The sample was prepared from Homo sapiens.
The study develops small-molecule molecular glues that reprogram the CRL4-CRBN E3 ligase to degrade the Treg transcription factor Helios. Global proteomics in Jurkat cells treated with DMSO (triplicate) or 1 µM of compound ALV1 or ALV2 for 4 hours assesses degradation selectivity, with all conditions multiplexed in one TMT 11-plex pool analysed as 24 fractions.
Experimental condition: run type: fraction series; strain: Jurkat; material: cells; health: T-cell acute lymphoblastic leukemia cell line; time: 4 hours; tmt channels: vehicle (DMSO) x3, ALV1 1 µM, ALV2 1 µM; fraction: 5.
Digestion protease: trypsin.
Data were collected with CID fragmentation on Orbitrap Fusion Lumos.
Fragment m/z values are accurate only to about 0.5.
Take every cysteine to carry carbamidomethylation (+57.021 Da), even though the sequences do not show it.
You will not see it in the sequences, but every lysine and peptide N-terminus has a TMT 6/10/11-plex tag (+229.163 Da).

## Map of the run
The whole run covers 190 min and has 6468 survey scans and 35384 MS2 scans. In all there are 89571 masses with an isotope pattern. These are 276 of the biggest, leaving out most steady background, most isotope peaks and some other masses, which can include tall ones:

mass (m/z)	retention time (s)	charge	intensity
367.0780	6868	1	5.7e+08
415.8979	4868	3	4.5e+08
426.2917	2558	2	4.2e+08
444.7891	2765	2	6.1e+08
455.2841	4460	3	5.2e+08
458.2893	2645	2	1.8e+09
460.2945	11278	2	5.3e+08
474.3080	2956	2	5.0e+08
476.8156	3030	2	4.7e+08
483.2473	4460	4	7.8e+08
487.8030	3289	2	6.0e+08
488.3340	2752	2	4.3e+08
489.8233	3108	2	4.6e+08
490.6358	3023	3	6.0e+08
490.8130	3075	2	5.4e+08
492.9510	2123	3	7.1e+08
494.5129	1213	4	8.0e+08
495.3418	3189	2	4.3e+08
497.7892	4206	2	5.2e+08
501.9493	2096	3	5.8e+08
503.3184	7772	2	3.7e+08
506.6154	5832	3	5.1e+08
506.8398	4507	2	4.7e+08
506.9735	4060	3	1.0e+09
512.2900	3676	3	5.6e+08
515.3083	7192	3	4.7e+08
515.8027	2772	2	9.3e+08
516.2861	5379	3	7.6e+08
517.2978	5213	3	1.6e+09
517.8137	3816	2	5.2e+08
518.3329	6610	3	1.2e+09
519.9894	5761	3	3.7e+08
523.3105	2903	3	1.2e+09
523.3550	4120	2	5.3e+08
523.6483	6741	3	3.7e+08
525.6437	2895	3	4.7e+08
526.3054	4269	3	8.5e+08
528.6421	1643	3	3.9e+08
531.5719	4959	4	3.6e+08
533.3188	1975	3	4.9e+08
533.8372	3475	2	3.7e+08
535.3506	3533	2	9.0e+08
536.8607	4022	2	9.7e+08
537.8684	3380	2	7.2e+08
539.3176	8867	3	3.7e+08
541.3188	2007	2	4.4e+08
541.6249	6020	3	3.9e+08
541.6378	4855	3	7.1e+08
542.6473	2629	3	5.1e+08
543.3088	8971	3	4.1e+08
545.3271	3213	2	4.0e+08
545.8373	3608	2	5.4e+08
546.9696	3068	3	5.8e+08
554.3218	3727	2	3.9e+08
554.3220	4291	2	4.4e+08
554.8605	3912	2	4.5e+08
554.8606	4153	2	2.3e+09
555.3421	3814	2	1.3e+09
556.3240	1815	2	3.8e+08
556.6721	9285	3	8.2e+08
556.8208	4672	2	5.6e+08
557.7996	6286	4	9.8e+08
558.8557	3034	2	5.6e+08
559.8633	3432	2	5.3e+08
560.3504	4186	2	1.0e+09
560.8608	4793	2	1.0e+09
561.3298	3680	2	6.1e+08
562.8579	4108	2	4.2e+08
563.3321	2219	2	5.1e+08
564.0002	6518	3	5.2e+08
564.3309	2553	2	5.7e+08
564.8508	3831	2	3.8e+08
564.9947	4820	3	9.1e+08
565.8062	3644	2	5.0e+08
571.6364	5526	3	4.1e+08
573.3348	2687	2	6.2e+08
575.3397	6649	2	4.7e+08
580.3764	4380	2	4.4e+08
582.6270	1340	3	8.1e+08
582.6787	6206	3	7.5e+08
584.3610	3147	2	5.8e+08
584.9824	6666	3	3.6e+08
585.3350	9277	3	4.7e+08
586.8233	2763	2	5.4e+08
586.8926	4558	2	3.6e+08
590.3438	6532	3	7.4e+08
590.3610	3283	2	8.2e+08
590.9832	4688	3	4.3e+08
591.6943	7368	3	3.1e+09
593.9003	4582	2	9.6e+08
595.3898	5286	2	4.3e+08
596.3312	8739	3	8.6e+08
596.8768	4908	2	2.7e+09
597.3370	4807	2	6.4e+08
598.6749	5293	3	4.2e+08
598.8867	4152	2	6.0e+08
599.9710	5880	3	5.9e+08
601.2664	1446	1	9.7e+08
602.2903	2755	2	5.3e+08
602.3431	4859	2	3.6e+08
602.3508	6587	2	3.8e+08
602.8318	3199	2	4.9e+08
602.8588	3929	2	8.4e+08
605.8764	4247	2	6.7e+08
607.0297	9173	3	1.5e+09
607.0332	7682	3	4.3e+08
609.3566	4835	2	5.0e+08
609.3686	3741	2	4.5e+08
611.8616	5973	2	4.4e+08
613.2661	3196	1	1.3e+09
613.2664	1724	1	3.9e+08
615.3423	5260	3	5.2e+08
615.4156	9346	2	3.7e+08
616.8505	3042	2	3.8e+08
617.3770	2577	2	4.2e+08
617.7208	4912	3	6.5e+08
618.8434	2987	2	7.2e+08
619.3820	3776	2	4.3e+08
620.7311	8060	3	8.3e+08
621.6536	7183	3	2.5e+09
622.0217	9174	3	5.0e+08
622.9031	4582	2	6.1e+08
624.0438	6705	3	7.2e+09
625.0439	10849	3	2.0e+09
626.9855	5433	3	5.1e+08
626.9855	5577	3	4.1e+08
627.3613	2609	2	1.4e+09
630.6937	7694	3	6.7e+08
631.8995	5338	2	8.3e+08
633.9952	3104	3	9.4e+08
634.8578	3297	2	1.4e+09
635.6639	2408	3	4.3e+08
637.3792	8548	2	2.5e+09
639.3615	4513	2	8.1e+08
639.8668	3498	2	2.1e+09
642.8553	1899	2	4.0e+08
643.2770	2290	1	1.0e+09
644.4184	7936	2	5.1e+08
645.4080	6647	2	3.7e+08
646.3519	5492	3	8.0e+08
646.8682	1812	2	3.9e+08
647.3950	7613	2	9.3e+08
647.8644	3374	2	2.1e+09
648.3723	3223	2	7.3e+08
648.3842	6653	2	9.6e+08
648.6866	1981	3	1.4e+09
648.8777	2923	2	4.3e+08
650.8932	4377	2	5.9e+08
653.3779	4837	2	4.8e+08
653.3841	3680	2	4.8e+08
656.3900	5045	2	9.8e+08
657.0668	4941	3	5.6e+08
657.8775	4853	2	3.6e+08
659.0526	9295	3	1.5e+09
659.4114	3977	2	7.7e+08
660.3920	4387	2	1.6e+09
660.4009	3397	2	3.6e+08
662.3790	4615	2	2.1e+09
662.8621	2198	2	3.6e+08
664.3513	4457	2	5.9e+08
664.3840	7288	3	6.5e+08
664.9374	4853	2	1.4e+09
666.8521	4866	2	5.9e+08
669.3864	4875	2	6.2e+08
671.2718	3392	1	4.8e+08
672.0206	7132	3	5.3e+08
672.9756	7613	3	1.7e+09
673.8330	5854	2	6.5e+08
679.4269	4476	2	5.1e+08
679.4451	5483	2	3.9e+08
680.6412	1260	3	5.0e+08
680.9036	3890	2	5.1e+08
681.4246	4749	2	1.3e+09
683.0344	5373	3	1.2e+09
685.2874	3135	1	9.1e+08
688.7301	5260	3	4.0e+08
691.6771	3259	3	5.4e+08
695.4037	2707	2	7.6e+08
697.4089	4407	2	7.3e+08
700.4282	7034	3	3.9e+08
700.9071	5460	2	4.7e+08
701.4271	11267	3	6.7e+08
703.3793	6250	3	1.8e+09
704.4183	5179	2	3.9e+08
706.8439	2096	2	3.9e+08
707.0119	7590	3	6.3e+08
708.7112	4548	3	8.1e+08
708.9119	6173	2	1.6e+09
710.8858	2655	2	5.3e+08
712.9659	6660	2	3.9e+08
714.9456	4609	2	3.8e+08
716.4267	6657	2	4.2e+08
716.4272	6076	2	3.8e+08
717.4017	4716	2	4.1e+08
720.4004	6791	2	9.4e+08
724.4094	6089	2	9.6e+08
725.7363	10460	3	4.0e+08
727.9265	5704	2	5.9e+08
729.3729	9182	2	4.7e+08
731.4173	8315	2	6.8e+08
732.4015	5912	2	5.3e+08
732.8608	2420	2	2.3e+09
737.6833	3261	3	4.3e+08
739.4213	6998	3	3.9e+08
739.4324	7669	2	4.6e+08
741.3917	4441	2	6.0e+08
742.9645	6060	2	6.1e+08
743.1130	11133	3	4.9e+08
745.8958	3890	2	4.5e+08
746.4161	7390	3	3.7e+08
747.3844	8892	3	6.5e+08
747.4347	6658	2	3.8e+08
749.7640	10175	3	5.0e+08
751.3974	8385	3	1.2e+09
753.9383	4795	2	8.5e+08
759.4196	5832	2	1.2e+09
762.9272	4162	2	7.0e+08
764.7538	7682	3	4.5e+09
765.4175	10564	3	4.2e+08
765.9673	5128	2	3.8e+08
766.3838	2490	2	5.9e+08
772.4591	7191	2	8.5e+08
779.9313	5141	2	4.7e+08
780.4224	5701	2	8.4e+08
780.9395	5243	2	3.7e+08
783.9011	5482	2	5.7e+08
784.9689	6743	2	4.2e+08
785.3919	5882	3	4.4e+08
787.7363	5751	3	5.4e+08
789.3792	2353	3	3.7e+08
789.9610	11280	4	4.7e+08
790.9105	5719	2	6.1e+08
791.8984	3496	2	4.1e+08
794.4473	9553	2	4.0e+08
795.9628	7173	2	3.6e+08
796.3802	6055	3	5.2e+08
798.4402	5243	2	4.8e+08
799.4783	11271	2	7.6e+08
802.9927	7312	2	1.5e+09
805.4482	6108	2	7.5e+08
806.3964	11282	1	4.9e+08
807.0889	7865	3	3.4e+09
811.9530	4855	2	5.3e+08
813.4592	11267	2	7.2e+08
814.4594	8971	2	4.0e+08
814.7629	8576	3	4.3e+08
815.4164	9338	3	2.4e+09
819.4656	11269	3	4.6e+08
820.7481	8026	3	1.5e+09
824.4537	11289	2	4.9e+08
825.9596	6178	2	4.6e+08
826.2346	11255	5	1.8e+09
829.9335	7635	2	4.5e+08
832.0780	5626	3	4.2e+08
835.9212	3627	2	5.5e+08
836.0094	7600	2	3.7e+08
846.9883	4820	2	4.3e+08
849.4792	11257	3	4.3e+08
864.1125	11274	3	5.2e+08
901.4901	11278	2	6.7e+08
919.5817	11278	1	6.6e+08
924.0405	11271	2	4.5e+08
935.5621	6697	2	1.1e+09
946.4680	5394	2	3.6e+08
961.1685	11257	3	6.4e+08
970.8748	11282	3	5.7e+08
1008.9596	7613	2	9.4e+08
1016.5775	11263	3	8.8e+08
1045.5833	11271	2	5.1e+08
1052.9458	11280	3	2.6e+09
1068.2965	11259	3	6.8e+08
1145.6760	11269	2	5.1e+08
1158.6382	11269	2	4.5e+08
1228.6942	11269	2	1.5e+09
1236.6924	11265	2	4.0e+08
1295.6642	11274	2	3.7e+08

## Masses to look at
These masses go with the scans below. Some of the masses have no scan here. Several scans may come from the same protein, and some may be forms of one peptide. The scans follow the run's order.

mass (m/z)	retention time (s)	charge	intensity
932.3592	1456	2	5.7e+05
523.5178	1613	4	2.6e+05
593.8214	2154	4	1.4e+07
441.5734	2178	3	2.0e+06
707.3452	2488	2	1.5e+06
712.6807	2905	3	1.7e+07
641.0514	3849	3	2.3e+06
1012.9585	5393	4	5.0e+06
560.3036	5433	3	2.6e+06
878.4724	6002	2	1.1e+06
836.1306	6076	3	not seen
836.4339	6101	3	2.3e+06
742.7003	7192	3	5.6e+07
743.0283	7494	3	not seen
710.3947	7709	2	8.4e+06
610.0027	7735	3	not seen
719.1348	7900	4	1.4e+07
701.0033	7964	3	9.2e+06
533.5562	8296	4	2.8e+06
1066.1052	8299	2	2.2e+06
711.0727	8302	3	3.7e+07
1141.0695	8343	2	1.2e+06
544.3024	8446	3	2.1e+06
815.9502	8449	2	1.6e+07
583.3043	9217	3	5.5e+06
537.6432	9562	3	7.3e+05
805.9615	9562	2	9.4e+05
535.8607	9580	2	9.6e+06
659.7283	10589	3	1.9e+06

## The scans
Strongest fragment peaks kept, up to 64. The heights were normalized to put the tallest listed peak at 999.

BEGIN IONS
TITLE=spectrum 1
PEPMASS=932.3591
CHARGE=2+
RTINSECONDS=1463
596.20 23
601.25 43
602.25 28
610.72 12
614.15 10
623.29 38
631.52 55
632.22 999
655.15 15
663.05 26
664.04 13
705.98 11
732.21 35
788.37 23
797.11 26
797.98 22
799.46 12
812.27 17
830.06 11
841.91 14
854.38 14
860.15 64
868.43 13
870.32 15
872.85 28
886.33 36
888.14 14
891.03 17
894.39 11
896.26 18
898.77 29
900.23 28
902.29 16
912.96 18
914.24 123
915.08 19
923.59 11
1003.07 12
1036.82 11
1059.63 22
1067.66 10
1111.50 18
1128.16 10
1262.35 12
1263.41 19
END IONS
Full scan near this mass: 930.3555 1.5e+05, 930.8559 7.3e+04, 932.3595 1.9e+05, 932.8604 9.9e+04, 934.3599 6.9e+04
Putative peptide: unassigned

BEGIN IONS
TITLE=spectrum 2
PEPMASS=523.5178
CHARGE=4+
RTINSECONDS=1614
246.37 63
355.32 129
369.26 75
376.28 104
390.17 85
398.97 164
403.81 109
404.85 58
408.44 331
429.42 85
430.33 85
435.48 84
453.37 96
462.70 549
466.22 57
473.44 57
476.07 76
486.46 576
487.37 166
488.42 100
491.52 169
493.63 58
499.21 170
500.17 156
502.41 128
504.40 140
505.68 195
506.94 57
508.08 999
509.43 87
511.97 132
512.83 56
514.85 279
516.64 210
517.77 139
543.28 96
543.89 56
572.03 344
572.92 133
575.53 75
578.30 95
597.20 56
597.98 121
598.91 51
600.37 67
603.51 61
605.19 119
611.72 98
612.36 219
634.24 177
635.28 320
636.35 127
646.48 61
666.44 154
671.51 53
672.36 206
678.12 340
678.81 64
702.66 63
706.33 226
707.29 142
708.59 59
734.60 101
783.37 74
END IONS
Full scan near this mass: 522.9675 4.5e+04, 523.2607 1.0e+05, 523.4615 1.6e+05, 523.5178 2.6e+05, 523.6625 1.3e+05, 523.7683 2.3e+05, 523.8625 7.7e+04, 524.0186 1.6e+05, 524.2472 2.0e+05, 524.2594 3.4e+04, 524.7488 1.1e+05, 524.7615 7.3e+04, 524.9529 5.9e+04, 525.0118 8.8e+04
Putative peptide: CHPLANYHYAGSDK
Reliability: 99%
Peak identities: 376.28: y1 | 578.30: y3 | 635.28: y4 | 706.33: y5 | 678.12: y10^2 | 734.60: y11^2 | 390.17: b1 | 369.26: b4^2 | 543.28: b7^2 | 611.72: b8^2 | 408.44: b8^3 | 462.70: b9^3 | 486.46: b10^3 | 499.21: a2 | 636.35: y4 iso1

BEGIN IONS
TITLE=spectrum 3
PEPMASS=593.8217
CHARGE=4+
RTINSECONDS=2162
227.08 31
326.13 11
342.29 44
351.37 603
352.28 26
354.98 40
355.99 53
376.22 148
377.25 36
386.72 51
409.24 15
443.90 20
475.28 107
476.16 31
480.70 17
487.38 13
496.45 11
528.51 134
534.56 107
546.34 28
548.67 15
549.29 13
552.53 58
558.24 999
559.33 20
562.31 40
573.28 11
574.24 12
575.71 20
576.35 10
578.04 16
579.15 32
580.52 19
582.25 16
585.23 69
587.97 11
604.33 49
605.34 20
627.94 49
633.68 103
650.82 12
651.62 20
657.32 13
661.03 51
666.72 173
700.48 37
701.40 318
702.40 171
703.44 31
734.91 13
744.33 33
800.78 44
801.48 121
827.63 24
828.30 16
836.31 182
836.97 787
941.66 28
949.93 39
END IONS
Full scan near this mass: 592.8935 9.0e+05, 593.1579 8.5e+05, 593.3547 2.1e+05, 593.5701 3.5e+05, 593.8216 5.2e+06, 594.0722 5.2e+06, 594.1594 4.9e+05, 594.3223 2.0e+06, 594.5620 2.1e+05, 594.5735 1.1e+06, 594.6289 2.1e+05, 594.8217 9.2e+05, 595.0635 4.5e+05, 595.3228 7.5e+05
Putative peptide: HLEHAPSPSDVSNAPEVK
Reliability: 99%
Peak identities: 376.22: y1 | 475.28: y2 | 604.33: y3 | 701.40: y4 | 351.37: y4^2 | 386.72: y5^2 | 700.48: b11^2 | 800.78: b13^2 | 534.56: b13^3 | 836.31: b14^2 | 558.24: b14^3 | 633.68: b16^3 | 666.72: b17^3 | 377.25: y1 iso1 | 476.16: y2 iso1 | 605.34: y3 iso1 | 702.40: y4 iso1

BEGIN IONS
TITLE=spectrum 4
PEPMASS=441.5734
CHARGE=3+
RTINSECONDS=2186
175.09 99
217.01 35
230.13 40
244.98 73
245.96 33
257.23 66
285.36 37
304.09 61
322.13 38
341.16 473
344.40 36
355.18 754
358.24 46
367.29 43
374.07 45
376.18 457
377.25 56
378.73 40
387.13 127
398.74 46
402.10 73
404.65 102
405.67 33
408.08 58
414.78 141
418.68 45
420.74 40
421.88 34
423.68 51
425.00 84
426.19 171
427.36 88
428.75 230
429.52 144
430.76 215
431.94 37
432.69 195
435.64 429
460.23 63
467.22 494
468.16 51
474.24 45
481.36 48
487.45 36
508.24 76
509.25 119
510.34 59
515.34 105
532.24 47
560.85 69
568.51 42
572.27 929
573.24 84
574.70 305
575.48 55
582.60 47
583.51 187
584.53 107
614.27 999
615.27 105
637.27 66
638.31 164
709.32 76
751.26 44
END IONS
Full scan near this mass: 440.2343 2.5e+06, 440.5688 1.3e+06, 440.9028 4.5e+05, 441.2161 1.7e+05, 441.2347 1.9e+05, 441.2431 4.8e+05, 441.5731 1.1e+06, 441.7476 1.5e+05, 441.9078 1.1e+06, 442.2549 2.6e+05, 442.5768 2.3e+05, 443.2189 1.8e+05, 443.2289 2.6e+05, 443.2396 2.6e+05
Putative peptide: ATLGHFYER
Reliability: 99%
Peak identities: 175.09: y1 | 304.09: y2 | 467.22: y3 | 614.27: y4 | 751.26: y5 | 376.18: y5^2 | 404.65: y6^2 | 515.34: b3 | 572.27: b4 | 709.32: b5 | 355.18: b5^2 | 428.75: b6^2 | 574.70: b8^2 | 435.64: precursor-H2O^3 | 468.16: y3 iso1 | 573.24: b4 iso1 | 615.27: y4 iso1

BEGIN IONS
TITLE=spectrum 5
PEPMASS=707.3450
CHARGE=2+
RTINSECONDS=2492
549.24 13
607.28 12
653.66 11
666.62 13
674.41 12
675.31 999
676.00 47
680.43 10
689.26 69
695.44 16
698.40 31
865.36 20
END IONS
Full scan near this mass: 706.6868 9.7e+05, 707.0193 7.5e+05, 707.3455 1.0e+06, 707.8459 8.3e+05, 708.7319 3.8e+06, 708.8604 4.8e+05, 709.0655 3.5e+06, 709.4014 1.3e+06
Putative peptide: ACFGAENLM[Oxidation]R
Reliability: 60%
Peak identities: 698.40: precursor-H2O^2

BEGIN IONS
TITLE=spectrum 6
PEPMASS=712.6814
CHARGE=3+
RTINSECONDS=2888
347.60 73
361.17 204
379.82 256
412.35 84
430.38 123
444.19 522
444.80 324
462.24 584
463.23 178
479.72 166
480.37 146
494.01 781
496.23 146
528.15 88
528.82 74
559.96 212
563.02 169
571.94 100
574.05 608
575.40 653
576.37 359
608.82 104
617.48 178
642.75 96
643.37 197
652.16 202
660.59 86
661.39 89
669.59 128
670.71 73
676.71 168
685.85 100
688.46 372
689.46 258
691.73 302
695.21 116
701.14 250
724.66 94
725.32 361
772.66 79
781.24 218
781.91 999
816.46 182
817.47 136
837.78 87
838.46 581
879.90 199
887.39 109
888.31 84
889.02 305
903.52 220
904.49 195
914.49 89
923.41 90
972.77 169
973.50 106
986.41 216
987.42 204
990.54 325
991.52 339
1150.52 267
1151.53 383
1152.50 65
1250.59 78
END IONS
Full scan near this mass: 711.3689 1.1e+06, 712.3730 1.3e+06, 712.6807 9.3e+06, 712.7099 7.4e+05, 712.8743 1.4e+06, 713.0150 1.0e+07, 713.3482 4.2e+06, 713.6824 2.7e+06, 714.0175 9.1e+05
Putative peptide: EHM[Oxidation]DEVCSSQLLTSVR
Reliability: 99%
Peak identities: 361.17: y3 | 462.24: y4 | 575.40: y5 | 688.46: y6 | 816.46: y7 | 903.52: y8 | 990.54: y9 | 1150.52: y10 | 496.23: b2 | 643.37: b3 | 379.82: b4^2 | 887.39: b5 | 986.41: b6 | 494.01: b6^2 | 574.05: b7^2 | 617.48: b8^2 | 724.66: b10^2 | 781.24: b11^2 | 837.78: b12^2 | 444.19: b5^2 or y4-H2O | 463.23: y4 iso1

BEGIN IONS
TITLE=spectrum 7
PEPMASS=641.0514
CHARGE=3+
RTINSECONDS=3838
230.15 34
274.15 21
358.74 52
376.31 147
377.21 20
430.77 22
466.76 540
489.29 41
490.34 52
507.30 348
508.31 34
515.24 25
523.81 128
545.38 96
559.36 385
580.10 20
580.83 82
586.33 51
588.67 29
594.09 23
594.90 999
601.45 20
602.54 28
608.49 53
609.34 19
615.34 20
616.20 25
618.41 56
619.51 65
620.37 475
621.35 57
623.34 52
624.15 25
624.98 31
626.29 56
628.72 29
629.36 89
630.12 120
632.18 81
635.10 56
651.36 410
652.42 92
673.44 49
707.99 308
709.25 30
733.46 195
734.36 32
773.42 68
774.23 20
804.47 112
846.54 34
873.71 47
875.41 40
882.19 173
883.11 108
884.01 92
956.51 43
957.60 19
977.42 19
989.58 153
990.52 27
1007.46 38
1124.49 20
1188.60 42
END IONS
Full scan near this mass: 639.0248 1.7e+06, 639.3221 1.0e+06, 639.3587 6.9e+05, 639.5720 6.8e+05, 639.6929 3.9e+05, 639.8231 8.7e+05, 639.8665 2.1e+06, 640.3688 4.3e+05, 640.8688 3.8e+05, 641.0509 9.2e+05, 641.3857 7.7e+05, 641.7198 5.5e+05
Putative peptide: KETDNAAIIMK
Reliability: 99%
Peak identities: 376.31: y1 | 507.30: y2 | 620.37: y3 | 733.46: y4 | 804.47: y5 | 875.41: y6 | 989.58: y7 | 358.74: b2^2 | 466.76: b4^2 | 523.81: b5^2 | 1188.60: b7 | 594.90: b7^2 | 651.36: b8^2 | 707.99: b9^2 | 773.42: b10^2 | 489.29: y2-H2O | 490.34: y2-NH3 | 559.36: b6^2 or a1 | 377.21: y1 iso1 | 508.31: y2 iso1 | 621.35: y3 iso1 | 734.36: y4 iso1 | 990.52: y7 iso1

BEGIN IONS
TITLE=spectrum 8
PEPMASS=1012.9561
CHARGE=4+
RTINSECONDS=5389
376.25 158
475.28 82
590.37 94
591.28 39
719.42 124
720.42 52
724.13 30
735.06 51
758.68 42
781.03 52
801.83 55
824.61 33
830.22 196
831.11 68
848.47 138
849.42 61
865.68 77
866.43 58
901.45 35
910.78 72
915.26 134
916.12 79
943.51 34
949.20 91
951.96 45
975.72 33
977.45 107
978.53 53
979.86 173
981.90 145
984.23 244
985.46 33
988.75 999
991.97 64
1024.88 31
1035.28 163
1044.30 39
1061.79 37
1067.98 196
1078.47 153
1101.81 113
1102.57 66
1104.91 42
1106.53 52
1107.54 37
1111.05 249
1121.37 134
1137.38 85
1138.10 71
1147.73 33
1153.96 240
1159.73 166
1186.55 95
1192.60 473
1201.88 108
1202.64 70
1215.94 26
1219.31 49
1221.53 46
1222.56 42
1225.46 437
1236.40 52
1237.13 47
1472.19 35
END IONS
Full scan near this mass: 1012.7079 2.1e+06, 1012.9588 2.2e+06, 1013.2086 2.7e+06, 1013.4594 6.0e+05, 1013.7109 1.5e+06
Putative peptide: no peptide assigned

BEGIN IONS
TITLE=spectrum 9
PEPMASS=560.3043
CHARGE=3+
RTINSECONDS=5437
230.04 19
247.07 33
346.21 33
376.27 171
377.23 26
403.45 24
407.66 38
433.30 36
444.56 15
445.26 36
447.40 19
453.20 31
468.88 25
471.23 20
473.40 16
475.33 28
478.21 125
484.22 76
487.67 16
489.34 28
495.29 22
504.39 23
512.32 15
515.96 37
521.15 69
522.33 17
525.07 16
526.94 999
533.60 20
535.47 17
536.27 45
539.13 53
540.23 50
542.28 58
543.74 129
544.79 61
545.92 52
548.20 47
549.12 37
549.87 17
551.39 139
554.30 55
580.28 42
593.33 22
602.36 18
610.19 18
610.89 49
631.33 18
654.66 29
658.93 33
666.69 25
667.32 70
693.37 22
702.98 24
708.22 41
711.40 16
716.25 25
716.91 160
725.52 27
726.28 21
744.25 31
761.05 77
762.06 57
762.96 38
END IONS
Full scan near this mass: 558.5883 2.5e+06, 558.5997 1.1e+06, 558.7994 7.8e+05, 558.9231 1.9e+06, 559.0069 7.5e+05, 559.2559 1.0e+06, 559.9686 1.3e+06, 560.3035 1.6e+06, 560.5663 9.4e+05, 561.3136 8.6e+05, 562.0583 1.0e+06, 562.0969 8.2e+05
Putative peptide: no peptide assigned

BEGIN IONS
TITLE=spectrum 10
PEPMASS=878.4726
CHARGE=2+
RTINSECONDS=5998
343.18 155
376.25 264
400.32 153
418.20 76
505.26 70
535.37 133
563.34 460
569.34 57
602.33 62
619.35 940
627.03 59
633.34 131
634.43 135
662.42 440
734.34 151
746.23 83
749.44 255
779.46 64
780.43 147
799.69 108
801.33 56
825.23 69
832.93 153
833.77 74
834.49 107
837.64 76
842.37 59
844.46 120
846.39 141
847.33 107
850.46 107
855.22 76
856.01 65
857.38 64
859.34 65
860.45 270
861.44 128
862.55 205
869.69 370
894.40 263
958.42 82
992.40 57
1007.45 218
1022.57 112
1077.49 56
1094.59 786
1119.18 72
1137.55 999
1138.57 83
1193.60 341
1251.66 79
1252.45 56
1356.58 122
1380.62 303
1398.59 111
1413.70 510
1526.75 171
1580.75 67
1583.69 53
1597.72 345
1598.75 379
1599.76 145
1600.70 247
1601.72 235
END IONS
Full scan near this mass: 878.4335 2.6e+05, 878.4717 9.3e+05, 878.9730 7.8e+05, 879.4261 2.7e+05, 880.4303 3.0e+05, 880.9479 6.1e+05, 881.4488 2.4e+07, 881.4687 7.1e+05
Putative peptide: LGYVSLCDNEK
Reliability: 99%
Peak identities: 376.25: y1 | 505.26: y2 | 619.35: y3 | 734.34: y4 | 894.40: y5 | 1007.45: y6 | 1094.59: y7 | 1193.60: y8 | 1356.58: y9 | 1413.70: y10 | 343.18: b1 | 400.32: b2 | 563.34: b3 | 662.42: b4 | 749.44: b5 | 862.55: b6 | 1022.57: b7 | 1137.55: b8 | 1251.66: b9 | 1380.62: b10 | 602.33: y3-NH3 | 1077.49: y7-NH3 | 844.46: b6-H2O | 535.37: a3 | 634.43: a4 | 834.49: a6 | 869.69: precursor-H2O^2 | 1138.57: b8 iso1

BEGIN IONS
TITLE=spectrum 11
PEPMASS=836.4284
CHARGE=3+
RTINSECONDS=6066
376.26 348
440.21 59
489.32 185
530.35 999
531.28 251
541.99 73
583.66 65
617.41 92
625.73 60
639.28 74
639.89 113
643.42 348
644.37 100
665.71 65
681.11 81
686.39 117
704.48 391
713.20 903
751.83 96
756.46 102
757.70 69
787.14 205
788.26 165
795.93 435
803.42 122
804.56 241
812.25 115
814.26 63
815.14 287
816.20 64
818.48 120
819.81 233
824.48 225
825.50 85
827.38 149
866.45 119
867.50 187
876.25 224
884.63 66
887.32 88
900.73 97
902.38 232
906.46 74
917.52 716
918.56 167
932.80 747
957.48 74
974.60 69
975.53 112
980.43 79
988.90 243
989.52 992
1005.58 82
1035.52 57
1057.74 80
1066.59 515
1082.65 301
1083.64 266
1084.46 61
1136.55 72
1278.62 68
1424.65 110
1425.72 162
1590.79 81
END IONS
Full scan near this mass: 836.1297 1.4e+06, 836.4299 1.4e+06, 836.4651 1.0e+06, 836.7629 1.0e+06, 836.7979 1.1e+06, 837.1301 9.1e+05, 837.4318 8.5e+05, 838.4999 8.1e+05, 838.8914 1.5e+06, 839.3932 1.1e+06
Putative peptide: SDSPTSLPENNMSDVSQLK
Reliability: 99%
Peak identities: 376.26: y1 | 489.32: y2 | 617.41: y3 | 704.48: y4 | 803.42: y5 | 918.56: y6 | 1005.58: y7 | 1136.55: y8 | 625.73: y9^2 | 1590.79: y12 | 917.52: b7 | 751.83: b12^2 | 902.38: b15^2 | 1066.59: b18^2 | 1057.74: b18-H2O^2 | 686.39: b11^2 or y4-H2O

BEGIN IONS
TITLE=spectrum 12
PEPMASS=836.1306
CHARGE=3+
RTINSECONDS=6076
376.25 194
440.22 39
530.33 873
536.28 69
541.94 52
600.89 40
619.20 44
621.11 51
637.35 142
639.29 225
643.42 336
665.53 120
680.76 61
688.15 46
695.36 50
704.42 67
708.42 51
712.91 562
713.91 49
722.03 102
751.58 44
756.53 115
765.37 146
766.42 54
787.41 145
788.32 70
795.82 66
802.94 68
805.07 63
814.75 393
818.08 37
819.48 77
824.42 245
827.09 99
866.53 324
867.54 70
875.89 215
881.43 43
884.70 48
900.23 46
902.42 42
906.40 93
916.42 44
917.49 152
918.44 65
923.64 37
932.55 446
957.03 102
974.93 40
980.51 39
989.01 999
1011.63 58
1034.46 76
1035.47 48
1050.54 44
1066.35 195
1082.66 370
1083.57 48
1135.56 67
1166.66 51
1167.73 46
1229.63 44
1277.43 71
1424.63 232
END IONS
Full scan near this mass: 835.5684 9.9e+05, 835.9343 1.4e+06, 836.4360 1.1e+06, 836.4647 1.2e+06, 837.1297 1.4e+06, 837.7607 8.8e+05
Putative peptide: SQIHEPENLM[Oxidation]PTQIIPGK
Reliability: 99%
Peak identities: 376.25: y1 | 530.33: y3 | 643.42: y4 | 756.53: y5 | 884.70: y6 | 1082.66: y8 | 541.94: y8^2 | 1229.63: y9 | 906.40: y14^2 | 974.93: y15^2 | 695.36: b4 | 824.42: b5 | 1050.54: b7 | 639.29: b9^2 | 1424.63: b10 | 712.91: b10^2 | 875.89: b13^2 | 932.55: b14^2 | 989.01: b15^2 | 1066.35: b17^2 | 866.53: y6-H2O | 1083.57: y8 iso1

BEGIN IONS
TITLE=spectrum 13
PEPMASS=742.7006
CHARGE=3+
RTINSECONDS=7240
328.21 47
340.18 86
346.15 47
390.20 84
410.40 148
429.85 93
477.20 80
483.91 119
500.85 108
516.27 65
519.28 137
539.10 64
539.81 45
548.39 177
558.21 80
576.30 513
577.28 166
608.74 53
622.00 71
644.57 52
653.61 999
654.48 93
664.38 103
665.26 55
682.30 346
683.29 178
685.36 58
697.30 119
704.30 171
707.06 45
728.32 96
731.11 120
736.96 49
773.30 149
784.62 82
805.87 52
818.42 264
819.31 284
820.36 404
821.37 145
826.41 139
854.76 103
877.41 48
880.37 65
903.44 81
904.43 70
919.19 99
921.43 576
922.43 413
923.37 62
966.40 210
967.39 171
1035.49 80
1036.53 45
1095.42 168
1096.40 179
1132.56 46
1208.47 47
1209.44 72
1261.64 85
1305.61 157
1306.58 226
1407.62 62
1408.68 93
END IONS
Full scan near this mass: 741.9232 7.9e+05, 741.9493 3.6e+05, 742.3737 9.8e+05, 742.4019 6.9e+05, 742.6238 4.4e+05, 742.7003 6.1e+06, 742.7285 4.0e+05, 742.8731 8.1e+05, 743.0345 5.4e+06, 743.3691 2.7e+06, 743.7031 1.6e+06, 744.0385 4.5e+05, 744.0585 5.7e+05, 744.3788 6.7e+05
Putative peptide: CSVPFTPIEFHYENTR
Reliability: 99%
Peak identities: 519.28: y4 | 682.30: y5 | 819.31: y6 | 410.40: y6^2 | 966.40: y7 | 483.91: y7^2 | 1095.42: y8 | 548.39: y8^2 | 1208.47: y9 | 1305.61: y10 | 653.61: y10^2 | 477.20: b2 | 576.30: b3 | 820.36: b5 | 921.43: b6 | 1407.62: b10 | 773.30: b11^2 | 854.76: b12^2 | 558.21: b3-H2O | 903.44: b6-H2O | 622.00: b9-H2O^2 | 390.20: y3 or b1 | 704.30: b10^2 or y11^2 | 919.19: y15^2 or b13^2 | 736.96: precursor-H2O^3 | 577.28: b3 iso1 | 683.29: y5 iso1 | 821.37: b5 iso1 | 922.43: b6 iso1

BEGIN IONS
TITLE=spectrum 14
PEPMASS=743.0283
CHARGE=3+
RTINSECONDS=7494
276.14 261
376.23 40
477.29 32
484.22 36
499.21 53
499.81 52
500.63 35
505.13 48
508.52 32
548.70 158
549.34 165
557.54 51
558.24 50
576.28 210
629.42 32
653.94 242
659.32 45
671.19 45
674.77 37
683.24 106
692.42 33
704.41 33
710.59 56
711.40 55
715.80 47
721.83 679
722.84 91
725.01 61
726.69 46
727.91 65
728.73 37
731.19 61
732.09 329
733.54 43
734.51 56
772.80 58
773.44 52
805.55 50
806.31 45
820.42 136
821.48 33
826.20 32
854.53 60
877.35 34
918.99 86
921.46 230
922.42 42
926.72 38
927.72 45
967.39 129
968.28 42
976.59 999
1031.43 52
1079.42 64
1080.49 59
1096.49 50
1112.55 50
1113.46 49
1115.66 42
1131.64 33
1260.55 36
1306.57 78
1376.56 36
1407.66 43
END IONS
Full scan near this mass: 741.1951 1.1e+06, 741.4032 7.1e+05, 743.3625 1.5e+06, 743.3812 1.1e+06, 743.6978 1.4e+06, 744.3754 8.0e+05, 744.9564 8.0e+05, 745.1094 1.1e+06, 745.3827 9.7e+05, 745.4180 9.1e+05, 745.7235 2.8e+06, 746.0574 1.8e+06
Relative to scan 13, the neutral mass is about 0.98 Da heavier. Shared peaks include that scan's b2, b3, b6, b12^2, y7^2, y8^2 and y10^2.
Putative peptide: CSVPFTPIEFHYEN[Deamidated]TR
Reliability: 99%
Peak identities: 276.14: y2 | 683.24: y5 | 967.39: y7 | 484.22: y7^2 | 1096.49: y8 | 548.70: y8^2 | 1306.57: y10 | 653.94: y10^2 | 477.29: b2 | 576.28: b3 | 921.46: b6 | 1131.64: b8 | 1260.55: b9 | 772.80: b11^2 | 854.53: b12^2 | 918.99: b13^2 | 976.59: b14^2 | 1079.42: y8-NH3 | 558.24: b3-H2O | 820.42: b5 or y6 | 922.42: b6 iso1 | 968.28: y7 iso1

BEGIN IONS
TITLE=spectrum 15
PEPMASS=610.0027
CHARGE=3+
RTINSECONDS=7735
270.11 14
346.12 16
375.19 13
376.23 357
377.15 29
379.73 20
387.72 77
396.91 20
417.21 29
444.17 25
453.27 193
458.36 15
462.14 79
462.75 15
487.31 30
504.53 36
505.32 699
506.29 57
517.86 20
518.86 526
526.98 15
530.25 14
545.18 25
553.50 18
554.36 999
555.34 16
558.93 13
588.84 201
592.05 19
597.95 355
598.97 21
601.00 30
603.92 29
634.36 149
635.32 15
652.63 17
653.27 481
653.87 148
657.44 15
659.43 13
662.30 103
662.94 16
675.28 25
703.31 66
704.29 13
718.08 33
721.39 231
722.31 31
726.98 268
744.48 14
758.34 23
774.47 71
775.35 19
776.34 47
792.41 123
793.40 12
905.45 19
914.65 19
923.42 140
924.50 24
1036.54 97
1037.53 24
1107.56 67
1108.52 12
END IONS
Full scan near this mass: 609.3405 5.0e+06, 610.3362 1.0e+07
Putative peptide: CTALTFIASEEK
Reliability: 99%
Peak identities: 376.23: y1 | 505.32: y2 | 634.36: y3 | 721.39: y4 | 792.41: y5 | 396.91: y5^2 | 675.28: b4 | 776.34: b5 | 923.42: b6 | 462.14: b6^2 | 1036.54: b7 | 518.86: b7^2 | 1107.56: b8 | 554.36: b8^2 | 597.95: b9^2 | 662.30: b10^2 | 726.98: b11^2 | 487.31: y2-H2O | 703.31: y4-H2O | 774.47: y5-H2O | 517.86: y7-H2O^2 | 758.34: b5-H2O | 588.84: b9-H2O^2 | 653.27: b10-H2O^2 | 453.27: y6^2 or b6-H2O^2 | 377.15: y1 iso1 | 506.29: y2 iso1 | 635.32: y3 iso1 | 704.29: y4-H2O iso1 | 722.31: y4 iso1 | 775.35: y5-H2O iso1 | 793.40: y5 iso1 | 924.50: b6 iso1 | 1037.53: b7 iso1 | 1108.52: b8 iso1

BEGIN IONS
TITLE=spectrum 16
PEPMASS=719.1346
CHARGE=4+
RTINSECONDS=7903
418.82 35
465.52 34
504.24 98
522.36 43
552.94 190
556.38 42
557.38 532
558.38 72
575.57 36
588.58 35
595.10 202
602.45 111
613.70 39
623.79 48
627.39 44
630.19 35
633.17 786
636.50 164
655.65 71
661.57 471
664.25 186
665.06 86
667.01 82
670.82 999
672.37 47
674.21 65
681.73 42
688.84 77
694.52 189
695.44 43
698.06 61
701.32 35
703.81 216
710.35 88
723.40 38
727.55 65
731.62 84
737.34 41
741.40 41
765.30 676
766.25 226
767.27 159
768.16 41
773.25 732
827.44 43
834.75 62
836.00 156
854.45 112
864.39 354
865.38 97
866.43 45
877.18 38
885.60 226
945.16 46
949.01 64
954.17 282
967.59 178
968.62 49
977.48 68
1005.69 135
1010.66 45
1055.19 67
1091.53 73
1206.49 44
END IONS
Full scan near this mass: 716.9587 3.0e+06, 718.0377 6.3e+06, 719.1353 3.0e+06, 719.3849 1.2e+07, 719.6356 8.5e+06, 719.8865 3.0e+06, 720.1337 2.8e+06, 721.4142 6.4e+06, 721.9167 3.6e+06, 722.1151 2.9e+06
Putative peptide: IVDPSLIHVEVVHDNLVTCGNSAR
Reliability: 99%
Peak identities: 504.24: y5 | 664.25: y6 | 765.30: y7 | 864.39: y8 | 977.48: y9 | 1091.53: y10 | 1206.49: y11 | 672.37: y12^2 | 836.00: y15^2 | 885.60: y16^2 | 954.17: y17^2 | 1010.66: y18^2 | 773.25: y21^3 | 557.38: b3 | 741.40: b5 | 854.45: b6 | 967.59: b7 | 552.94: b8^2 | 602.45: b9^2 | 667.01: b10^2 | 949.01: b15^2 | 633.17: b15^3 | 1005.69: b16^2 | 670.82: b16^3 | 1055.19: b17^2 | 703.81: b17^3 | 723.40: b5-H2O | 636.50: y17^3 or b4-H2O | 558.38: b3 iso1 | 665.06: y6 iso1 | 865.38: y8 iso1 | 968.62: b7 iso1

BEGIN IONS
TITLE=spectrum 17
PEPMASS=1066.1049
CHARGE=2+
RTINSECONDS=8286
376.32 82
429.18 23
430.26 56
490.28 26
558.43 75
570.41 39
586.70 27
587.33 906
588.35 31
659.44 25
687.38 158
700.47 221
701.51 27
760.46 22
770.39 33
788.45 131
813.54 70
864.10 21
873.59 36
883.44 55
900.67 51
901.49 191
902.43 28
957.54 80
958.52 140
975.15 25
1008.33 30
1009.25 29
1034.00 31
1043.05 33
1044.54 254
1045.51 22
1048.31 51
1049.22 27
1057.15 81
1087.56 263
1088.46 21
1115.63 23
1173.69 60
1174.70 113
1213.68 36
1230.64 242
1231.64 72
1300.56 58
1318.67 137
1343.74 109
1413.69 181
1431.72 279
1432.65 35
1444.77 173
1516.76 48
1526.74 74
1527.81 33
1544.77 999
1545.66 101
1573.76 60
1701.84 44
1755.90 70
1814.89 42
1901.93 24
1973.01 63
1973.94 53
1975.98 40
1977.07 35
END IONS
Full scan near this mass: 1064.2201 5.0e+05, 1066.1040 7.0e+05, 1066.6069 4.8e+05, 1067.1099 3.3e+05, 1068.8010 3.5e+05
Putative peptide: SIQETLGESGSLLPNK
Reliability: 99%
Peak identities: 376.32: y1 | 490.28: y2 | 587.33: y3 | 700.47: y4 | 813.54: y5 | 900.67: y6 | 957.54: y7 | 1044.54: y8 | 1173.69: y9 | 1230.64: y10 | 1343.74: y11 | 1444.77: y12 | 1573.76: y13 | 1701.84: y14 | 1814.89: y15 | 430.26: b2 | 558.43: b3 | 687.38: b4 | 788.45: b5 | 901.49: b6 | 958.52: b7 | 1087.56: b8 | 1174.70: b9 | 1231.64: b10 | 1318.67: b11 | 1431.72: b12 | 1544.77: b13 | 1755.90: b15 | 570.41: y3-NH3 | 770.39: b5-H2O | 883.44: b6-H2O | 1300.56: b11-H2O | 1413.69: b12-H2O | 1526.74: b13-H2O | 659.44: a4 | 760.46: a5 | 873.59: a6 | 1516.76: a13 | 1057.15: precursor-H2O^2 | 588.35: y3 iso1 | 701.51: y4 iso1 | 902.43: b6 iso1 | 1045.51: y8 iso1 | 1088.46: b8 iso1 | 1432.65: b12 iso1 | 1545.66: b13 iso1

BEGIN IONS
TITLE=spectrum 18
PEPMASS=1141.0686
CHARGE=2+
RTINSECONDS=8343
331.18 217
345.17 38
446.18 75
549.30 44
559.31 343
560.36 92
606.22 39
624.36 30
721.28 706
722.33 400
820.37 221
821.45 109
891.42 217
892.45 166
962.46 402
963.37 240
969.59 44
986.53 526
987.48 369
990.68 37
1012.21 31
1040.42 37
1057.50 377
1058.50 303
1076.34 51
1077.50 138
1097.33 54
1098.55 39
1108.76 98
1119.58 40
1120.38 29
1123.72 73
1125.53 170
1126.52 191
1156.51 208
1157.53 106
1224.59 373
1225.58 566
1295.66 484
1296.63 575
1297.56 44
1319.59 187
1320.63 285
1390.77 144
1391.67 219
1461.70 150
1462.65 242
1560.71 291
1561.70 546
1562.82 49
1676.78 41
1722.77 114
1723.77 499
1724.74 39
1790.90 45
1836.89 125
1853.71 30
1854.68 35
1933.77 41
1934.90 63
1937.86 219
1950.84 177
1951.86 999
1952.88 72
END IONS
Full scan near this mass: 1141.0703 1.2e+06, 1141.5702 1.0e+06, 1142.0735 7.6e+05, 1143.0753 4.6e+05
Putative peptide: DFGGDVAAYVAPTNDLN[Deamidated]GVR
Reliability: 95%
Peak identities: 331.18: y3 | 446.18: y4 | 559.31: y5 | 986.53: y9 | 1057.50: y10 | 1156.51: y11 | 1319.59: y12 | 1390.77: y13 | 1461.70: y14 | 1560.71: y15 | 345.17: b1 | 549.30: b3 | 606.22: b4 | 721.28: b5 | 820.37: b6 | 891.42: b7 | 962.46: b8 | 1125.53: b9 | 1224.59: b10 | 1295.66: b11 | 1722.77: b15 | 1950.84: b17 | 1040.42: y10-NH3 | 1933.77: b17-NH3 | 560.36: y5 iso1 | 722.33: b5 iso1 | 821.45: b6 iso1 | 963.37: b8 iso1 | 987.48: y9 iso1 | 1058.50: y10 iso1 | 1157.53: y11 iso1

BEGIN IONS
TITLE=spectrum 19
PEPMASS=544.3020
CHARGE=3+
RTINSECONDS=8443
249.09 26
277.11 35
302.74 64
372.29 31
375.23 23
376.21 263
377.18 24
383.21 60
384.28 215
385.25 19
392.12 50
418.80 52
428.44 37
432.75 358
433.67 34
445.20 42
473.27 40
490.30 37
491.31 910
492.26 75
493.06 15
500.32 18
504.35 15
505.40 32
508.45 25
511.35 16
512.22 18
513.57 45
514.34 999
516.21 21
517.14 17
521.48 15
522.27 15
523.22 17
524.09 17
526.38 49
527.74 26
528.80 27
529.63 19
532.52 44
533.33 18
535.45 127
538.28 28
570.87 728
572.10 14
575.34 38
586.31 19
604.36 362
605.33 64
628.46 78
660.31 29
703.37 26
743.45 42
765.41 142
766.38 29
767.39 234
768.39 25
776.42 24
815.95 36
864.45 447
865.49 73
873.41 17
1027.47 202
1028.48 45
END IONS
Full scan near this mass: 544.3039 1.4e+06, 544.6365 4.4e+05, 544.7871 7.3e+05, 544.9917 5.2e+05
Putative peptide: FMQEVYLDK
Reliability: 99%
Peak identities: 376.21: y1 | 491.31: y2 | 604.36: y3 | 302.74: y3^2 | 767.39: y4 | 384.28: y4^2 | 765.41: b4 | 383.21: b4^2 | 864.45: b5 | 432.75: b5^2 | 1027.47: b6 | 514.34: b6^2 | 570.87: b7^2 | 473.27: y2-H2O | 492.26: y2 iso1 | 605.33: y3 iso1 | 766.38: b4 iso1 | 768.39: y4 iso1 | 865.49: b5 iso1 | 1028.48: b6 iso1

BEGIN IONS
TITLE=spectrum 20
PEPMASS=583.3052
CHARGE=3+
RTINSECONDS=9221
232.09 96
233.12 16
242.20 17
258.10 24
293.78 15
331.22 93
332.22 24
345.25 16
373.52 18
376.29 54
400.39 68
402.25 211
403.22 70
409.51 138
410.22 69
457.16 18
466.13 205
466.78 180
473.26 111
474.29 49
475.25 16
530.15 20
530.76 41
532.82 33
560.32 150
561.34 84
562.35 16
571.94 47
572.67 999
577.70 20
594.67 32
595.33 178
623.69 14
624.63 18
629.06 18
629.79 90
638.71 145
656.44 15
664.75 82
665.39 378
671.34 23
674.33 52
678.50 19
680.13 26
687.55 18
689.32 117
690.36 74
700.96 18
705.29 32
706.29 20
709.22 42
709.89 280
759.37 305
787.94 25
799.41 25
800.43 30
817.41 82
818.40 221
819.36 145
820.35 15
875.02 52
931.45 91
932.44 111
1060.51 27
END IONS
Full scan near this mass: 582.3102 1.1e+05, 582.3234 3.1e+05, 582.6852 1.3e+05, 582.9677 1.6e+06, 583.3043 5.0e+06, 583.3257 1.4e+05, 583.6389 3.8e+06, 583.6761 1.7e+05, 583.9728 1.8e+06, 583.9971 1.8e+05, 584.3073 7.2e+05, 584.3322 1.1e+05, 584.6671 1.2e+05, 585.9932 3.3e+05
Putative peptide: WCELLQESAAVGR
Reliability: 99%
Peak identities: 232.09: y2 | 331.22: y3 | 402.25: y4 | 473.26: y5 | 560.32: y6 | 689.32: y7 | 817.41: y8 | 409.51: y8^2 | 705.29: b3 | 818.40: b4 | 931.45: b5 | 638.71: b8^2 | 759.37: b11^2 | 671.34: y7-H2O | 799.41: y8-H2O | 400.39: y8-H2O^2 | 664.75: b9-H2O^2 | 466.13: y9^2 or b5^2 | 629.79: b8-H2O^2 or b8-NH3^2 | 403.22: y4 iso1 | 819.36: b4 iso1

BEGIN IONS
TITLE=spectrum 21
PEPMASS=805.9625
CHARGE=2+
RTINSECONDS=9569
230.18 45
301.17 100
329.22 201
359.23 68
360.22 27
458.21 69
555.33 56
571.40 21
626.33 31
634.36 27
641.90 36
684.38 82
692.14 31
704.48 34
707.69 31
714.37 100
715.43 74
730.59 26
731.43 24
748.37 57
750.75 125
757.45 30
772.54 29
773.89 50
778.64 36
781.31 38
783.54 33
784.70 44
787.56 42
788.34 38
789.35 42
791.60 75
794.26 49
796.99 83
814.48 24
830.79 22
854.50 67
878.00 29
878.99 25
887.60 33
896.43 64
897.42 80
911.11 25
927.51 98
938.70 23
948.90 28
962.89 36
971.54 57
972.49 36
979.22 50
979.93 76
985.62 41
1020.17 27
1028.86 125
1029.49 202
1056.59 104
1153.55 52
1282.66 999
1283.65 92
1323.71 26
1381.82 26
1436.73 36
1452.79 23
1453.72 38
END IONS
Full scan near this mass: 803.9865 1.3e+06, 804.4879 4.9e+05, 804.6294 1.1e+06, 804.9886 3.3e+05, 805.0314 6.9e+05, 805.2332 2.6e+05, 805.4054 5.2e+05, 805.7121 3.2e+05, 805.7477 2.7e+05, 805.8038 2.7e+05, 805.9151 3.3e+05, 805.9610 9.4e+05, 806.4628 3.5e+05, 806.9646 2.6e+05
Putative peptide: VPEAMGLPEAVLR
Reliability: 99%
Peak identities: 458.21: y4 | 684.38: y6 | 854.50: y8 | 985.62: y9 | 1056.59: y10 | 1282.66: y12 | 641.90: y12^2 | 329.22: b1 | 555.33: b3 | 626.33: b4 | 757.45: b5 | 814.48: b6 | 927.51: b7 | 1153.55: b9 | 1323.71: b11 | 1436.73: b12 | 301.17: a1 | 796.99: precursor-H2O^2 | 1283.65: y12 iso1

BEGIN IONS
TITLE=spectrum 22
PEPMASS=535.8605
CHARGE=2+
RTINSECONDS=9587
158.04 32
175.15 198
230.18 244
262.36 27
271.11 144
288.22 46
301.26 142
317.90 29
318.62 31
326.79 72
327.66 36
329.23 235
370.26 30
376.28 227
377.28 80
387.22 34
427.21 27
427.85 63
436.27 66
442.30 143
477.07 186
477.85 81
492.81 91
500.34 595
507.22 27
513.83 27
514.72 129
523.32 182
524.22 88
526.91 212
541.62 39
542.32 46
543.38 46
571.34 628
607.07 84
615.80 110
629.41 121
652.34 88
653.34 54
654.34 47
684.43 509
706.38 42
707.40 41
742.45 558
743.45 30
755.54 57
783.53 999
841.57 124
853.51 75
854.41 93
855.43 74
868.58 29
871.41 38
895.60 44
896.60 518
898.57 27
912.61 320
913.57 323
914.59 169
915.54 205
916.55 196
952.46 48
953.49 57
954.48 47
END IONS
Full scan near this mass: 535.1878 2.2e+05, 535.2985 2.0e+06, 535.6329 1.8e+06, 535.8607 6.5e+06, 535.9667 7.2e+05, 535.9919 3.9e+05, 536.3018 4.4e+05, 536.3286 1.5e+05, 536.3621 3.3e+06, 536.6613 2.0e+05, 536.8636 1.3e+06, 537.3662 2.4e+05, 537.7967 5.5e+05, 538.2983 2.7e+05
Putative peptide: VLELVLR
Reliability: 99%
Peak identities: 175.15: y1 | 288.22: y2 | 387.22: y3 | 500.34: y4 | 629.41: y5 | 742.45: y6 | 329.23: b1 | 442.30: b2 | 571.34: b3 | 684.43: b4 | 783.53: b5 | 896.60: b6 | 158.04: y1-NH3 | 271.11: y2-NH3 | 370.26: y3-NH3 | 301.26: a1 | 543.38: a3 | 755.54: a5 | 868.58: a6 | 526.91: precursor-H2O^2 | 743.45: y6 iso1

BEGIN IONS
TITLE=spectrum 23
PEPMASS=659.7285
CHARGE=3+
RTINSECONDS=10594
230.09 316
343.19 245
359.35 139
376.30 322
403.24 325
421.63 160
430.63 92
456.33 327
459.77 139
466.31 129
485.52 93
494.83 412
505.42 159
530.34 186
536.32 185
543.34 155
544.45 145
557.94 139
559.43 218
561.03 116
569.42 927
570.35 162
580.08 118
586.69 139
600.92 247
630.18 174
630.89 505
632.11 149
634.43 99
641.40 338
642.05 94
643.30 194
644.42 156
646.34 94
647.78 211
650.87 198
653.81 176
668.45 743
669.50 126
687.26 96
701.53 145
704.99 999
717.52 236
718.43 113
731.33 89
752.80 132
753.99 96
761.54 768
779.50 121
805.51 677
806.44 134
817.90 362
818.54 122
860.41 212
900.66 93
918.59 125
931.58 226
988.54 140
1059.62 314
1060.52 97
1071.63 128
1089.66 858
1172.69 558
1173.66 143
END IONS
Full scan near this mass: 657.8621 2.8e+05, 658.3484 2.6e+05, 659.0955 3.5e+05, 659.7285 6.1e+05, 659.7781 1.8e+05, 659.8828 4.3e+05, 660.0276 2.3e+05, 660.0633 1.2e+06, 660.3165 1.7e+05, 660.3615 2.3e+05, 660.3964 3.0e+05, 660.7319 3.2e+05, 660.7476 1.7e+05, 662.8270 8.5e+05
Putative peptide: SLLSTEAGALHVLLPAR
Reliability: 99%
Peak identities: 343.19: y3 | 456.33: y4 | 569.42: y5 | 668.45: y6 | 805.51: y7 | 403.24: y7^2 | 918.59: y8 | 459.77: y8^2 | 559.43: y11^2 | 543.34: b3 | 731.33: b5 | 860.41: b6 | 931.58: b7 | 988.54: b8 | 494.83: b8^2 | 1059.62: b9 | 530.34: b9^2 | 1172.69: b10 | 704.99: b12^2 | 761.54: b13^2 | 817.90: b14^2 | 646.34: b11-H2O^2 | 653.81: precursor-H2O^3 | 570.35: y5 iso1 | 669.50: y6 iso1 | 806.44: y7 iso1 | 1060.52: b9 iso1 | 1173.66: b10 iso1

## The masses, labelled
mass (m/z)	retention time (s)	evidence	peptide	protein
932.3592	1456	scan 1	no label	-
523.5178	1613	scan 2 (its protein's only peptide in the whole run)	CHPLANYHYAGSDK	TRERF1 (rests on one peptide)
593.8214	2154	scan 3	HLEHAPSPSDVSNAPEVK	KDM3A
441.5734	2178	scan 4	ATLGHFYER	ITPRIP
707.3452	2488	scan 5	ACFGAENLM[Oxidation]R (uncertain)	GNL3L, if the peptide is right
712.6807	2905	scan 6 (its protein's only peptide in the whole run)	EHM[Oxidation]DEVCSSQLLTSVR	PCM1 (rests on one peptide)
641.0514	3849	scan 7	KETDNAAIIMK	GMFG
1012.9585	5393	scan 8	no label	-
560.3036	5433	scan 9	no label	-
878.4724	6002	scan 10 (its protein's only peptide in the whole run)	LGYVSLCDNEK	CEP104 (rests on one peptide)
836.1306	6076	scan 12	SQIHEPENLM[Oxidation]PTQIIPGK	KDM3A
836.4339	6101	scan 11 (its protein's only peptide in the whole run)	SDSPTSLPENNMSDVSQLK	EXO1 (rests on one peptide)
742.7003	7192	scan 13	CSVPFTPIEFHYENTR	NXF1
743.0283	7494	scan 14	CSVPFTPIEFHYEN[Deamidated]TR	NXF1
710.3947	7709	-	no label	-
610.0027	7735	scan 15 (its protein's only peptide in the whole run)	CTALTFIASEEK	WDR4 (rests on one peptide)
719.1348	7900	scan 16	IVDPSLIHVEVVHDNLVTCGNSAR	KDM3A
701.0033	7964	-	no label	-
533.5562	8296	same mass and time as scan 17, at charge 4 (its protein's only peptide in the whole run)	SIQETLGESGSLLPNK	CHCHD1 (rests on one peptide)
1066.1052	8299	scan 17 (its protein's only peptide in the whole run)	SIQETLGESGSLLPNK	CHCHD1 (rests on one peptide)
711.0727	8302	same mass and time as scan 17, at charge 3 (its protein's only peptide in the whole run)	SIQETLGESGSLLPNK	CHCHD1 (rests on one peptide)
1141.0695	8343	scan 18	DFGGDVAAYVAPTNDLN[Deamidated]GVR	CLUH
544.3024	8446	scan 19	FMQEVYLDK	GNL3L
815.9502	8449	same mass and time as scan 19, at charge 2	FMQEVYLDK	GNL3L
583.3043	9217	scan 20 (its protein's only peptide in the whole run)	WCELLQESAAVGR	STX10 (rests on one peptide)
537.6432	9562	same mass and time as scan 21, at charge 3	VPEAMGLPEAVLR	ITPRIP
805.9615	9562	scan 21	VPEAMGLPEAVLR	ITPRIP
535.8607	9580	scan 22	VLELVLR	CLUH (or a close relative)
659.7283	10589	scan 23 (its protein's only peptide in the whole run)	SLLSTEAGALHVLLPAR	JAK3 (rests on one peptide)

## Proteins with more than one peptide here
- Scans 3, 12 and 16: 3 peptides of Lysine-specific demethylase 3A (KDM3A, Q9Y4C1). These scans cover residues 233-256, 439-456 and 712-729 of its 1321 residues.
- Scans 4 and 21: 2 peptides of Inositol 1,4,5-trisphosphate receptor-interacting protein (ITPRIP, Q8IWB1). These scans cover residues 140-148 and 484-496 of its 547 residues.
- Scans 18 and 22: 2 peptides of Clustered mitochondria protein homolog (CLUH, O75153). These scans cover residues 438-457 and 792-798 of its 1309 residues. 1 of the peptides could also come from a close relative.